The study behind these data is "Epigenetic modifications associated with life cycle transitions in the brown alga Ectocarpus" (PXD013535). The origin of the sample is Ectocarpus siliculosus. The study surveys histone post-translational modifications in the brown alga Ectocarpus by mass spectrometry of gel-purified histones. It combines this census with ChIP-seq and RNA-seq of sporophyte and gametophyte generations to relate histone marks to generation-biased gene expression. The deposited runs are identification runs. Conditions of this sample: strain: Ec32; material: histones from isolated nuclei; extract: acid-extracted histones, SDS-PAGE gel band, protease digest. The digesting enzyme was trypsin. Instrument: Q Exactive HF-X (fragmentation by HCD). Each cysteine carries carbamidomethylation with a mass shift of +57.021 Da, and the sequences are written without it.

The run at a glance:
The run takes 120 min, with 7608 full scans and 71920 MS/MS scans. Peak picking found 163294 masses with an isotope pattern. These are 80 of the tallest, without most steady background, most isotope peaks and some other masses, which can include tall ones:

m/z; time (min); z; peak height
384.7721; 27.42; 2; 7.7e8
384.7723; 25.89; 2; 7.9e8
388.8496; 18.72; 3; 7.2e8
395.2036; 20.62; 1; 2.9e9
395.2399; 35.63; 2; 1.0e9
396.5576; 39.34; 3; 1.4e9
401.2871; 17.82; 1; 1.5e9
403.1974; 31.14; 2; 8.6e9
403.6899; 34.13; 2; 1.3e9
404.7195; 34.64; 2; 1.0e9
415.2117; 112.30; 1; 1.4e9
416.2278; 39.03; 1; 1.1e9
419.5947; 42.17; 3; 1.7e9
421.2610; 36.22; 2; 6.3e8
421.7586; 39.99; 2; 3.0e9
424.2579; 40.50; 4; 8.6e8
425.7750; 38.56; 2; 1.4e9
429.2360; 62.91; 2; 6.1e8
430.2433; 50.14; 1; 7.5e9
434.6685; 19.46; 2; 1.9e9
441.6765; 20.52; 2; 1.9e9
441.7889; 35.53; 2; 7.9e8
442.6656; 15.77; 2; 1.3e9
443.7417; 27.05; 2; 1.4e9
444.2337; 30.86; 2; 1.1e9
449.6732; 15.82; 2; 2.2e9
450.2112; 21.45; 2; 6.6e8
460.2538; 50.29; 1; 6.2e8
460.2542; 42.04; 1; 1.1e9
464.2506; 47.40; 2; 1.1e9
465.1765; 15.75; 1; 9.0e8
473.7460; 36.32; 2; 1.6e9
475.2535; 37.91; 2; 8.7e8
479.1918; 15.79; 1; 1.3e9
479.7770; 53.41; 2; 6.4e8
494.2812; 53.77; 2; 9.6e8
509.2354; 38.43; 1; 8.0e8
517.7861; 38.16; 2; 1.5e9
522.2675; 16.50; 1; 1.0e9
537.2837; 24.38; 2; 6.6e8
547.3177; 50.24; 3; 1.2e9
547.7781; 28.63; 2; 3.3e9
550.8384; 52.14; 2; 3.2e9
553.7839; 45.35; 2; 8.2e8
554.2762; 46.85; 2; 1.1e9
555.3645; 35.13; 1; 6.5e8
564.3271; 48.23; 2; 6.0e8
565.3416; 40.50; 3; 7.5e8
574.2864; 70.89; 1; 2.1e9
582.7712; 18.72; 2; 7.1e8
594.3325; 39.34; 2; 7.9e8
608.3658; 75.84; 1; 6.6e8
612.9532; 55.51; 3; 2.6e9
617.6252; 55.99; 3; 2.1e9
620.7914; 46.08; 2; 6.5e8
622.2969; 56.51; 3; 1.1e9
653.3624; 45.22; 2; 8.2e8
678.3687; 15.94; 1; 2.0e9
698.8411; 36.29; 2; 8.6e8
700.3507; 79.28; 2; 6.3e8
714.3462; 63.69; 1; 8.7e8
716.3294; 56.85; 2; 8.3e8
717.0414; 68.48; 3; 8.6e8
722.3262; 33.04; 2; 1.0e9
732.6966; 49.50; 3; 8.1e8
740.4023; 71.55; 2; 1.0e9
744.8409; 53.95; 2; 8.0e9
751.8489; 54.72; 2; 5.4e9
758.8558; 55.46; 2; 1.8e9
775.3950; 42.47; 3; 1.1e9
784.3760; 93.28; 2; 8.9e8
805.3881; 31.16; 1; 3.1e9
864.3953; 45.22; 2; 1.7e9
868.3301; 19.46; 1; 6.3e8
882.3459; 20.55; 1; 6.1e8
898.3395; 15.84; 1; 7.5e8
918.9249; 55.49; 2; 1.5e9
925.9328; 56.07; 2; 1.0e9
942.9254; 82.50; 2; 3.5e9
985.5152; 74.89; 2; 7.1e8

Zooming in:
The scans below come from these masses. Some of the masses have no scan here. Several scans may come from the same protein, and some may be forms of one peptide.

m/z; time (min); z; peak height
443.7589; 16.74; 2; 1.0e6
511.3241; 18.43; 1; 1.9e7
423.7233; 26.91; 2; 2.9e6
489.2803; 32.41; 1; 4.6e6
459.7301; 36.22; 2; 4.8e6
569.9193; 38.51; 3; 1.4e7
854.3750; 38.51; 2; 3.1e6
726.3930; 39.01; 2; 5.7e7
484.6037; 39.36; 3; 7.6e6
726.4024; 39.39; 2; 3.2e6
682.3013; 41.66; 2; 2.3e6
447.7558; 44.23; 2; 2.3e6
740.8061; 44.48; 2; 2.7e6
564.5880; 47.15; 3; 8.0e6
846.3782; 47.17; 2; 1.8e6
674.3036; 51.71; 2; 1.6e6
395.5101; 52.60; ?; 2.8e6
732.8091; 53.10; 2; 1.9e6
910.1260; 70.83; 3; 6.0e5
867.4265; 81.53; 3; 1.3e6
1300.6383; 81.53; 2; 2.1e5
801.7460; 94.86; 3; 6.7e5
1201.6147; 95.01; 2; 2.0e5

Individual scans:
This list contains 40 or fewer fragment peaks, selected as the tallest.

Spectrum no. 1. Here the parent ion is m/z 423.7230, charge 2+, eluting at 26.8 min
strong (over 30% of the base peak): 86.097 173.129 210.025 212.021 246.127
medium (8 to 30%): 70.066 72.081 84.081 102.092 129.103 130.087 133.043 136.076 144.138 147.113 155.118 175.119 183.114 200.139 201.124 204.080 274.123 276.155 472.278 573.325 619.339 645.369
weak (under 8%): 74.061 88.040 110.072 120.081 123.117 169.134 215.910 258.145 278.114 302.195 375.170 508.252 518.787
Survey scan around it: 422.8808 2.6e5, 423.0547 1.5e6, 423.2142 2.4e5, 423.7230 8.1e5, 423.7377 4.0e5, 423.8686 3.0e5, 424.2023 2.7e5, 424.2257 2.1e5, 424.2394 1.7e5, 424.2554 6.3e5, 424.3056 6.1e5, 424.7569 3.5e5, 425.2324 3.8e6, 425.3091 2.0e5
Explained peaks: {"y1": 147.113, "y2": 276.155, "y4": 472.278, "y5": 573.325, "b2": 274.123, "b3": 375.170, "y1-H2O": 129.103, "y1-NH3": 130.087, "y2-H2O": 258.145, "a1": 133.043, "a2": 246.127, "Imm-P": 70.066, "Imm-V": 72.081, "Imm-T": 74.061, "Imm-K-NH3": 84.081, "Imm-L/I": 86.097}
Proposed sequence: CLTPVEK
Chance of being right: 99%

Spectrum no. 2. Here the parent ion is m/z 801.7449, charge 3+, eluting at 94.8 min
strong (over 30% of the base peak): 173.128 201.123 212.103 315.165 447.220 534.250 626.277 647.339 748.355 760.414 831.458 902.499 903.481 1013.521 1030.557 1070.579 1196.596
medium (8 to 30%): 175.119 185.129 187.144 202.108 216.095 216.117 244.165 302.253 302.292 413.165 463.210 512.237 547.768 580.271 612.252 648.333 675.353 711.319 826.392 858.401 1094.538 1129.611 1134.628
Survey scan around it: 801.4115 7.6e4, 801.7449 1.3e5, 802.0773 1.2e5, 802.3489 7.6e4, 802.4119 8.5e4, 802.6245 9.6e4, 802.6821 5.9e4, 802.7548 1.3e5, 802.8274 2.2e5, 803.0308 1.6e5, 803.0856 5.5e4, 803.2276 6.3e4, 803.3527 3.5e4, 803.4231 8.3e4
Explained peaks: {"y4": 447.220, "y5": 534.250, "y6": 647.339, "y7": 760.414, "y8": 831.458, "y9": 902.499, "y10": 1030.557, "y11": 1129.611, "b2": 201.123, "b3": 315.165, "b8": 826.392, "y10-NH3": 1013.521, "a2": 173.128, "internal AI": 185.129, "internal NP": 212.103, "internal PDEA": 413.165, "internal PDEAV": 512.237}
Proposed sequence: SINPDEAVAFGATVQAAILSGQDK selected as M+1
Chance of being right: 90%

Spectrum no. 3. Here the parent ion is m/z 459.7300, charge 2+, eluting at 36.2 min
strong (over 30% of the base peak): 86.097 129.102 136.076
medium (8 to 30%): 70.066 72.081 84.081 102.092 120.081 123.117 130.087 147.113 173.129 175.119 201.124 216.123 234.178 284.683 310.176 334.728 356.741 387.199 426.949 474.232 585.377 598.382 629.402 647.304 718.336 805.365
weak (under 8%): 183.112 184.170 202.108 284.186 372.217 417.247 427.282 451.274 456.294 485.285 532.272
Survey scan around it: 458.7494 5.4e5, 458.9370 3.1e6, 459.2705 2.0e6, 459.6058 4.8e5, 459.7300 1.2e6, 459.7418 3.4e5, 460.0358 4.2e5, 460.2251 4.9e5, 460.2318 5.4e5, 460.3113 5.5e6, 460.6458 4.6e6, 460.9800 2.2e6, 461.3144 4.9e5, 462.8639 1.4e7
Explained peaks: {"y1": 175.119, "y3": 417.247, "y4": 532.272, "y5": 647.304, "y6": 718.336, "y7": 805.365, "b2": 201.124, "b2-H2O": 183.112, "a2": 173.129, "Imm-L/I": 86.097}
Proposed sequence: LSADDIER
Chance of being right: 99%

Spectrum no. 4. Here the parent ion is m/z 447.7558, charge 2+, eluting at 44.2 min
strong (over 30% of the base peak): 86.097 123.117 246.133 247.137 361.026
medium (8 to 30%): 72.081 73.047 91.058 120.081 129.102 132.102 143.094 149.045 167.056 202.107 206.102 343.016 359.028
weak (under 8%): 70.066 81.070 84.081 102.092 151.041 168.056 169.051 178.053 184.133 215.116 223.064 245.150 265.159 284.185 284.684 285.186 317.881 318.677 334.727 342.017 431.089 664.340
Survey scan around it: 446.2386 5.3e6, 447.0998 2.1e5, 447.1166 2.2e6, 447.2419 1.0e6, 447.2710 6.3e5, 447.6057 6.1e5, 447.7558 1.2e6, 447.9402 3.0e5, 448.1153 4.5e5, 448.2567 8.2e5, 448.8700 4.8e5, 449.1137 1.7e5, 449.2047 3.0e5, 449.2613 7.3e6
Explained peaks: {"y1": 132.102, "b6": 664.340, "Imm-V": 72.081, "Imm-L/I": 86.097}
Proposed sequence: GQIHEVVL
Chance of being right: 35%

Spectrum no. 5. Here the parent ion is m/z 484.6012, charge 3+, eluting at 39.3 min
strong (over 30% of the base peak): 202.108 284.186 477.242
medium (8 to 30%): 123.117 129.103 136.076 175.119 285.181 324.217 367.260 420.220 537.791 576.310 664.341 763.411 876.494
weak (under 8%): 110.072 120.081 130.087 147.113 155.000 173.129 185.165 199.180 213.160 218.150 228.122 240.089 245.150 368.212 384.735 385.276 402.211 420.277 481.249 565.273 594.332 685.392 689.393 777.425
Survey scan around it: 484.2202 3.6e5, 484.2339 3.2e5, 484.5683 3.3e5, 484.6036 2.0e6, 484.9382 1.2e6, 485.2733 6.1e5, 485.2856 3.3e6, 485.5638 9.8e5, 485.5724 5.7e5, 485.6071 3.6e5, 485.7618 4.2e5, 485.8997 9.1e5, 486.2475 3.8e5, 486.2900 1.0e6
Explained peaks: {"y1": 175.119, "y4": 420.220, "y5": 477.242, "y6": 576.310, "y7": 689.393, "b5": 565.273, "b6": 664.341, "b7": 763.411, "b8": 876.494, "y4-H2O": 402.211, "Imm-H": 110.072}
Proposed sequence: GQIHEVVLVGGSTR
Chance of being right: 90%

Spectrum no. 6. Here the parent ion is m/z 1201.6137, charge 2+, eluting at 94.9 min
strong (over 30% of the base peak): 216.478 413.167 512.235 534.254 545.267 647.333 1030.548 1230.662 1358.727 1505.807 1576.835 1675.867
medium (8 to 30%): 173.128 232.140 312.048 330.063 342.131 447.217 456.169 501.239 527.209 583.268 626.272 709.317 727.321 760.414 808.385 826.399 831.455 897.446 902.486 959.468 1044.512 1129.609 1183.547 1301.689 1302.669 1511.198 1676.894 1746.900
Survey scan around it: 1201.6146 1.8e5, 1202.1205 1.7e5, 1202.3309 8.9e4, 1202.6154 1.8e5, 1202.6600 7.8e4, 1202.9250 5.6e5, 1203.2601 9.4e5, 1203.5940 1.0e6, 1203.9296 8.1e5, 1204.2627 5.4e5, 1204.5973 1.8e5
Explained peaks: {"y4": 447.217, "y5": 534.254, "y6": 647.333, "y7": 760.414, "y8": 831.455, "y9": 902.486, "y10": 1030.548, "y11": 1129.609, "y12": 1230.662, "y13": 1301.689, "y14": 1358.727, "y15": 1505.807, "y16": 1576.835, "b7": 727.321, "b8": 826.399, "b9": 897.446, "b10": 1044.512, "b7-H2O": 709.317, "b8-H2O": 808.385, "a2": 173.128, "internal PDE": 342.131, "internal PDEA": 413.167, "internal NPDE": 456.169, "internal PDEAV": 512.235, "internal PDEAVA": 583.268}
Proposed sequence: SINPDEAVAFGATVQAAILSGQDK
Chance of being right: 99%

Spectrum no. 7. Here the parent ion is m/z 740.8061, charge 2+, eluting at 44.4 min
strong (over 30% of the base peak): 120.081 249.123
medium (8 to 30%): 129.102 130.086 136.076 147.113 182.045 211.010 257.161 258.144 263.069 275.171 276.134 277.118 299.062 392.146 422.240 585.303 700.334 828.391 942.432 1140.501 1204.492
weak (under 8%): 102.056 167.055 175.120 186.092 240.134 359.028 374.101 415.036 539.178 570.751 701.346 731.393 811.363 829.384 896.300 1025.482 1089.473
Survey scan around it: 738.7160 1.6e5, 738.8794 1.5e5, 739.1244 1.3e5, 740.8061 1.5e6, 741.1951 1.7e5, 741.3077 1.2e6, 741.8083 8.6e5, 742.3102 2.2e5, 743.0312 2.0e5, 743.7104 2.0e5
Explained peaks: {"y1": 147.113, "y2": 275.171, "y3": 422.240, "y4": 585.303, "y5": 700.334, "y6": 828.391, "y7": 942.432, "y8": 1089.473, "y9": 1204.492, "b2": 277.118, "b3": 392.146, "b4": 539.178, "b7": 896.300, "y1-H2O": 129.102, "y1-NH3": 130.086, "y2-H2O": 257.161, "y2-NH3": 258.144, "y6-NH3": 811.363, "y9-CH4SO": 1140.501, "a2": 249.123, "internal DM[+15.9949]": 263.069, "internal FQ": 276.134, "Imm-E": 102.056, "Imm-F": 120.081, "Imm-Y": 136.076}
Proposed sequence: FEDM[+15.9949]NQDYFQK
Chance of being right: 99%

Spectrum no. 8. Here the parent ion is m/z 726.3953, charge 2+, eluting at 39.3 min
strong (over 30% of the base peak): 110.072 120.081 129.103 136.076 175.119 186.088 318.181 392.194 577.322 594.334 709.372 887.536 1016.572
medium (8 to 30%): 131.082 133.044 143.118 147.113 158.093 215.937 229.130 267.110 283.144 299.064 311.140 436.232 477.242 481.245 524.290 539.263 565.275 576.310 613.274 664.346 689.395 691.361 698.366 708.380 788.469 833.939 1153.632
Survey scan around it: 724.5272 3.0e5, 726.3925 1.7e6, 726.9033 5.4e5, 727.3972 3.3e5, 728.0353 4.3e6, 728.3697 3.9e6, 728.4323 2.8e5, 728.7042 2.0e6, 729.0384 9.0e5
Same neutral mass as scan 5, in a different charge state and at about the same time. Shared peaks include that scan's b5, b6, y1, y5, y6 and y7.
Explained peaks: {"y1": 175.119, "y5": 477.242, "y6": 576.310, "y7": 689.395, "y8": 788.469, "y9": 887.536, "y10": 1016.572, "y11": 1153.632, "y11²⁺": 577.322, "b2": 186.088, "b4": 436.232, "b5": 565.275, "b6": 664.346, "a2": 158.093, "internal HE": 267.110, "Imm-H": 110.072}
Proposed sequence: GQIHEVVLVGGSTR
Chance of being right: 90%

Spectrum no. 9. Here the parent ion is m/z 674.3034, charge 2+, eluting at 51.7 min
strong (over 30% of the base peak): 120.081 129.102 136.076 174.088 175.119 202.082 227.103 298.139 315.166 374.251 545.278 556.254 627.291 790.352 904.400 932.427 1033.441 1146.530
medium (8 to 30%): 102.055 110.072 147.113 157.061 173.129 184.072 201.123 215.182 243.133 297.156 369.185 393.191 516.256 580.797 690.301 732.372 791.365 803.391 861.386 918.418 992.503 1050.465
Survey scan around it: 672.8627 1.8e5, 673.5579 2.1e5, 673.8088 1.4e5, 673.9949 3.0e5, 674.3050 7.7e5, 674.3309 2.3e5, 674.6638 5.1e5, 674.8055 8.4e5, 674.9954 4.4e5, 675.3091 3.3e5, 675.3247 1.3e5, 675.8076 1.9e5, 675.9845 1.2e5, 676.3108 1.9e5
Explained peaks: {"y1": 175.119, "y3": 393.191, "y4": 556.254, "y5": 627.291, "y6": 790.352, "y7": 904.400, "y8": 1033.441, "y9": 1146.530, "b2": 202.082, "b3": 315.166, "b2-H2O": 184.072, "b3-H2O": 297.156, "b3-NH3": 298.139, "a2": 174.088, "internal SL-CO": 173.129, "internal SL": 201.123, "internal LE": 243.133, "Imm-E": 102.055, "Imm-Y": 136.076}
Proposed sequence: NSLENYAYSMR
Chance of being right: 99%

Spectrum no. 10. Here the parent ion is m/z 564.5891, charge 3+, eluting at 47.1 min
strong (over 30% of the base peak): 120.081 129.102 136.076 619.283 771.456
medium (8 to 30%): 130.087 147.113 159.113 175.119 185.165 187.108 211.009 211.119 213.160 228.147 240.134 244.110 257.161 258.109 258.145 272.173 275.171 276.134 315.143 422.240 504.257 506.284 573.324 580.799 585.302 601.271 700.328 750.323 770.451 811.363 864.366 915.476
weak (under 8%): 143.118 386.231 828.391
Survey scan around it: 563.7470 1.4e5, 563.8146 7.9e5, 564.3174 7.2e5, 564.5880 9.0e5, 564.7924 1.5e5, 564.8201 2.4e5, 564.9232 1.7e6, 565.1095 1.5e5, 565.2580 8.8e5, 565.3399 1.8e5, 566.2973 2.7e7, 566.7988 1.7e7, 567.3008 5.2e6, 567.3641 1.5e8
Against scan 7, this peptide measures about 211.15 Da heavier. The peaks in common include that scan's y1, y2, y3, y4, y5 and y6. Moved by the same mass: that scan's b4 to 750.323 (b6 here).
Explained peaks: {"y1": 147.113, "y2": 275.171, "y3": 422.240, "y4": 585.302, "y5": 700.328, "y6": 828.391, "b2": 228.147, "b4": 504.257, "b5": 619.283, "b6": 750.323, "b7": 864.366, "y1-H2O": 129.102, "y1-NH3": 130.087, "y2-H2O": 257.161, "y2-NH3": 258.145, "y6-NH3": 811.363, "b2-NH3": 211.119, "b5-H2O": 601.271, "internal FQ": 276.134, "Imm-F": 120.081, "Imm-Y": 136.076}
Proposed sequence: ARFEDMNQDYFQK
Chance of being right: 99%

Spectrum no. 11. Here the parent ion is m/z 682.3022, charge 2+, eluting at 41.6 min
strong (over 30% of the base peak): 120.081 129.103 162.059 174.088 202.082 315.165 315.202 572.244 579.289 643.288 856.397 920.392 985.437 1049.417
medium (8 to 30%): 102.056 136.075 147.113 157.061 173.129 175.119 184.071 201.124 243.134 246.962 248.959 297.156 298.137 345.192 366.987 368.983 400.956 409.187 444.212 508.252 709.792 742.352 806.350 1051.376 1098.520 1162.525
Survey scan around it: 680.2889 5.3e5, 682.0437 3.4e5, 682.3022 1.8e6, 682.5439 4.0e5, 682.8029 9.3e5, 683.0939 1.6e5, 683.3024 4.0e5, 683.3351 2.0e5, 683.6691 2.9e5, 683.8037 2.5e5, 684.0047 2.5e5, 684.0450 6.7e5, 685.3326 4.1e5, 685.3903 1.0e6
Relative to scan 9, this peptide measures about 16.00 Da heavier. Recurring here: scan 9's b2, b3 and y1. Shifted by that mass: that scan's y3 to 409.187, y4 to 572.244, y5 to 643.288, y6 to 806.350, y7 to 920.392.
Explained peaks: {"y1": 175.119, "y3": 409.187, "y4": 572.244, "y5": 643.288, "y6": 806.350, "y7": 920.392, "y9": 1162.525, "b2": 202.082, "b3": 315.165, "b4": 444.212, "y4-CH4SO": 508.252, "y5-CH4SO": 579.289, "y6-CH4SO": 742.352, "y7-CH4SO": 856.397, "y8-CH4SO": 985.437, "y9-CH4SO": 1098.520, "b2-H2O": 184.071, "b3-H2O": 297.156, "b3-NH3": 298.137, "a2": 174.088, "internal SL-CO": 173.129, "internal SL": 201.124, "internal LE": 243.134, "Imm-E": 102.056, "Imm-Y": 136.075}
Proposed sequence: NSLENYAYSM[+15.9949]R
Chance of being right: 99%

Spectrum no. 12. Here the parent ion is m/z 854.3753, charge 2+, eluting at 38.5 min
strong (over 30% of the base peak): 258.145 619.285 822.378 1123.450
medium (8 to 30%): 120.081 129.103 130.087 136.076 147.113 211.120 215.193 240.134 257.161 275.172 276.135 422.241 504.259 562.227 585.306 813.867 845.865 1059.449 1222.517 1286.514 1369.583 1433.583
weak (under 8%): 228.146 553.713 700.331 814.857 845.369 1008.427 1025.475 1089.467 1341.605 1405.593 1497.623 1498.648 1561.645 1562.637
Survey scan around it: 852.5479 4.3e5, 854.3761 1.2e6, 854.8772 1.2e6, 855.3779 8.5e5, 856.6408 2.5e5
Compared with scan 10, the neutral mass is about 15.99 Da heavier. The peaks in common include scan 10's b2, b4, b5, y1, y2, y3, y4 and y5.
Explained peaks: {"y1": 147.113, "y2": 275.172, "y3": 422.241, "y4": 585.306, "y5": 700.331, "y8": 1089.467, "b2": 228.146, "b4": 504.259, "b5": 619.285, "b8": 1008.427, "b9": 1123.450, "b9²⁺": 562.227, "b10": 1286.514, "b11": 1433.583, "b12": 1561.645, "y1-H2O": 129.103, "y1-NH3": 130.087, "y2-H2O": 257.161, "y2-NH3": 258.145, "y8-CH4SO": 1025.475, "b2-NH3": 211.120, "b9-CH4SO": 1059.449, "b9-NH3²⁺": 553.713, "b10-CH4SO": 1222.517, "b11-CH4SO": 1369.583, "a11": 1405.593, "prec-CH4SO²⁺": 822.378, "prec-H2O²⁺": 845.369, "prec-NH3²⁺": 845.865, "internal FQ": 276.135, "Imm-F": 120.081, "Imm-Y": 136.076, "b12 M+1": 1562.637}
Proposed sequence: ARFEDM[+15.9949]NQDYFQK
Chance of being right: 99%

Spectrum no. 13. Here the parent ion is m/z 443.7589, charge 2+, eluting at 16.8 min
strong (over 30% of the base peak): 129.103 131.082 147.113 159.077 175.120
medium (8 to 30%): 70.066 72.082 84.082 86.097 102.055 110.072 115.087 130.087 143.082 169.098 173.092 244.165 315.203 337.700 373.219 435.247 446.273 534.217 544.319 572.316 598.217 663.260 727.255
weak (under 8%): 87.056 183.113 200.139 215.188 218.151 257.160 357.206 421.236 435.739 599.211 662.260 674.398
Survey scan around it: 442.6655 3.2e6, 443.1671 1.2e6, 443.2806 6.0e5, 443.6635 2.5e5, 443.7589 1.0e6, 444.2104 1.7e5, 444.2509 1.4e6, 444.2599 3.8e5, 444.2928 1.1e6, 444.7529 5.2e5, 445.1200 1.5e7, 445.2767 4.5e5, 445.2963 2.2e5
Explained peaks: {"y1": 147.113, "y2": 218.151, "y3": 315.203, "b5": 572.316, "y1-H2O": 129.103, "y1-NH3": 130.087, "y2-H2O": 200.139, "a5": 544.319, "prec-NH3²⁺": 435.247, "Imm-P": 70.066, "Imm-V": 72.082, "Imm-K-NH3": 84.082, "Imm-N": 87.056}
Proposed sequence: RNTTVPAK
Chance of being right: 60%

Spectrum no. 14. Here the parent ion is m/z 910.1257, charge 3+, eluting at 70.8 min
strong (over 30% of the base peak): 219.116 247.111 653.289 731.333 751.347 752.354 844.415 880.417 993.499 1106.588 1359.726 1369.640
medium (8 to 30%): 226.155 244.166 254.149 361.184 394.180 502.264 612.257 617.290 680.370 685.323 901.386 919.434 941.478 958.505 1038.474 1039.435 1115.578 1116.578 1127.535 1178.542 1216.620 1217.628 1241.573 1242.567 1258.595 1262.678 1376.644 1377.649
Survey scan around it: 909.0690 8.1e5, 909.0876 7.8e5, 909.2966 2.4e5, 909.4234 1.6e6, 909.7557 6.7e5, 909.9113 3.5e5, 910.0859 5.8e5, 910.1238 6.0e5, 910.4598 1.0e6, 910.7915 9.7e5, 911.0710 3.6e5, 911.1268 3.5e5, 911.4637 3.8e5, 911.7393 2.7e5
Explained peaks: {"y3": 361.184, "y5": 653.289, "y6": 752.354, "y7": 880.417, "y8": 993.499, "y9": 1106.588, "y11": 1262.678, "y12": 1359.726, "y12²⁺": 680.370, "b8": 941.478, "b10": 1127.535, "b11": 1241.573, "b12": 1369.640, "b12²⁺": 685.323, "internal PGV": 254.149, "b11 M+1": 1242.567}
Proposed sequence: KSQVFSTYADNQPGVLIQVYEGER
Chance of being right: 90%

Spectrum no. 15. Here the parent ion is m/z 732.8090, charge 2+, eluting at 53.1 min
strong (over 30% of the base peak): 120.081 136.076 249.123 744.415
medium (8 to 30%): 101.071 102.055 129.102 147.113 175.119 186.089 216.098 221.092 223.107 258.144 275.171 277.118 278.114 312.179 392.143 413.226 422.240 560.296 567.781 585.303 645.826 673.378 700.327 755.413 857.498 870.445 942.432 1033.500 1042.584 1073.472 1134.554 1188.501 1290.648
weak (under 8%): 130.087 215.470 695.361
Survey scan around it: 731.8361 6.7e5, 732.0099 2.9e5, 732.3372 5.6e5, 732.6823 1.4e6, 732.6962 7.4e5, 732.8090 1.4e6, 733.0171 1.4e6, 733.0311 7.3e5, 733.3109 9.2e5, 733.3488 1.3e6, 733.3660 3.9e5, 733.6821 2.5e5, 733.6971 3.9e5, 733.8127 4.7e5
Compared with scan 7, the neutral mass is about 15.99 Da lighter. The peaks in common include scan 7's b2, b3, y1, y2, y3, y4, y5 and y7. Moved by the same mass: scan 7's y8 to 1073.472, y9 to 1188.501.
Explained peaks: {"y1": 147.113, "y2": 275.171, "y3": 422.240, "y4": 585.303, "y5": 700.327, "y7": 942.432, "y8": 1073.472, "y9": 1188.501, "b2": 277.118, "b3": 392.143, "y1-H2O": 129.102, "y1-NH3": 130.087, "y2-NH3": 258.144, "a2": 249.123, "Imm-Q": 101.071, "Imm-E": 102.055, "Imm-F": 120.081, "Imm-Y": 136.076}
Proposed sequence: FEDMNQDYFQK
Chance of being right: 99%
Likely co-fragmented peptide: YSQGNVSAVGVTYDGHTALTR/3 at m/z 732.69, with y1 175.119, y7 755.413, y8 870.445, y9 1033.500, y10 1134.554, y12 1290.648

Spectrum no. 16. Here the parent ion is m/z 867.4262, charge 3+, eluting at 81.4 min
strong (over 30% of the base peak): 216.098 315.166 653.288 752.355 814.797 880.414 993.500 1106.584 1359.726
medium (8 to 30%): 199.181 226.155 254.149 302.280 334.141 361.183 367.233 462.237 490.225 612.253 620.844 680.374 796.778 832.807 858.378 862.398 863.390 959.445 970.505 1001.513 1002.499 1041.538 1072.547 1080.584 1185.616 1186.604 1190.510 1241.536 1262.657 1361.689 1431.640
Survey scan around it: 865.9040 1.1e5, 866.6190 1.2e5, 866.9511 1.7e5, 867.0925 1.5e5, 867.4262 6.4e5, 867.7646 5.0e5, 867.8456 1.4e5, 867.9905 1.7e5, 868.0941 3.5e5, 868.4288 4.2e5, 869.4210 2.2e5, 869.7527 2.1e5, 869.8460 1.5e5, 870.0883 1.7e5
Compared with scan 14, this peptide measures about 128.10 Da lighter. Shared peaks include scan 14's y3, y5, y6, y7, y8, y9, y12 and y12²⁺. Moved by the same mass: that scan's b12 to 1241.536 (b11 here).
Explained peaks: {"y3": 361.183, "y4": 490.225, "y5": 653.288, "y6": 752.355, "y7": 880.414, "y8": 993.500, "y9": 1106.584, "y12": 1359.726, "y12²⁺": 680.374, "b2": 216.098, "b3": 315.166, "b4": 462.237, "b11": 1241.536, "y7-H2O": 862.398, "y7-NH3": 863.390, "internal PGV": 254.149, "internal PGVL": 367.233}
Proposed sequence: SQVFSTYADNQPGVLIQVYEGER
Chance of being right: 99%

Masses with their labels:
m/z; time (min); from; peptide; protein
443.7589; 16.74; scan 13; RNTTVPAK (uncertain); HSP, if the peptide is right
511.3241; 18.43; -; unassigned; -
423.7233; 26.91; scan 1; CLTPVEK; HSP
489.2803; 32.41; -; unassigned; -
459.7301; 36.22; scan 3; LSADDIER; HSP
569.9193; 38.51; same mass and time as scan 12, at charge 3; ARFEDM[+15.9949]NQDYFQK; HSP
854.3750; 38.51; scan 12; ARFEDM[+15.9949]NQDYFQK; HSP
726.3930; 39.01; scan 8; GQIHEVVLVGGSTR; HSP
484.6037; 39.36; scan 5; GQIHEVVLVGGSTR; HSP
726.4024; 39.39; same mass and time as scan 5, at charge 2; GQIHEVVLVGGSTR; HSP
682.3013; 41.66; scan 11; NSLENYAYSM[+15.9949]R; HSP
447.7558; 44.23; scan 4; GQIHEVVL (only a guess); HSP, if the peptide is right
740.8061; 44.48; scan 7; FEDM[+15.9949]NQDYFQK; HSP
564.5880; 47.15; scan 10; ARFEDMNQDYFQK; HSP
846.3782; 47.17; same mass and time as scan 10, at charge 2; ARFEDMNQDYFQK; HSP
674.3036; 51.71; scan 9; NSLENYAYSMR; HSP
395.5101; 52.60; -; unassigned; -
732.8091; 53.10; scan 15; FEDMNQDYFQK; HSP
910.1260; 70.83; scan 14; KSQVFSTYADNQPGVLIQVYEGER; HSP
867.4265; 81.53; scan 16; SQVFSTYADNQPGVLIQVYEGER; HSP
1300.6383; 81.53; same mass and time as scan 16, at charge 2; SQVFSTYADNQPGVLIQVYEGER; HSP
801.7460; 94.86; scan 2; SINPDEAVAFGATVQAAILSGQDK selected as M+1; HSP
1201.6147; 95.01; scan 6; SINPDEAVAFGATVQAAILSGQDK; HSP

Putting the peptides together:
- Scans 1, 2, 3, 5, 6, 7, 8, 9, 10, 11, 12, 14, 15 and 16: 9 peptides of Molecular chaperones HSP70/HSC70, HSP70 superfamily (HSP, D7FK90). These scans cover residues 302-321, 331-344, 364-387, 427-450, 513-520 and 543-553 of its 658 residues. Scans 4 and 13 may belong here too.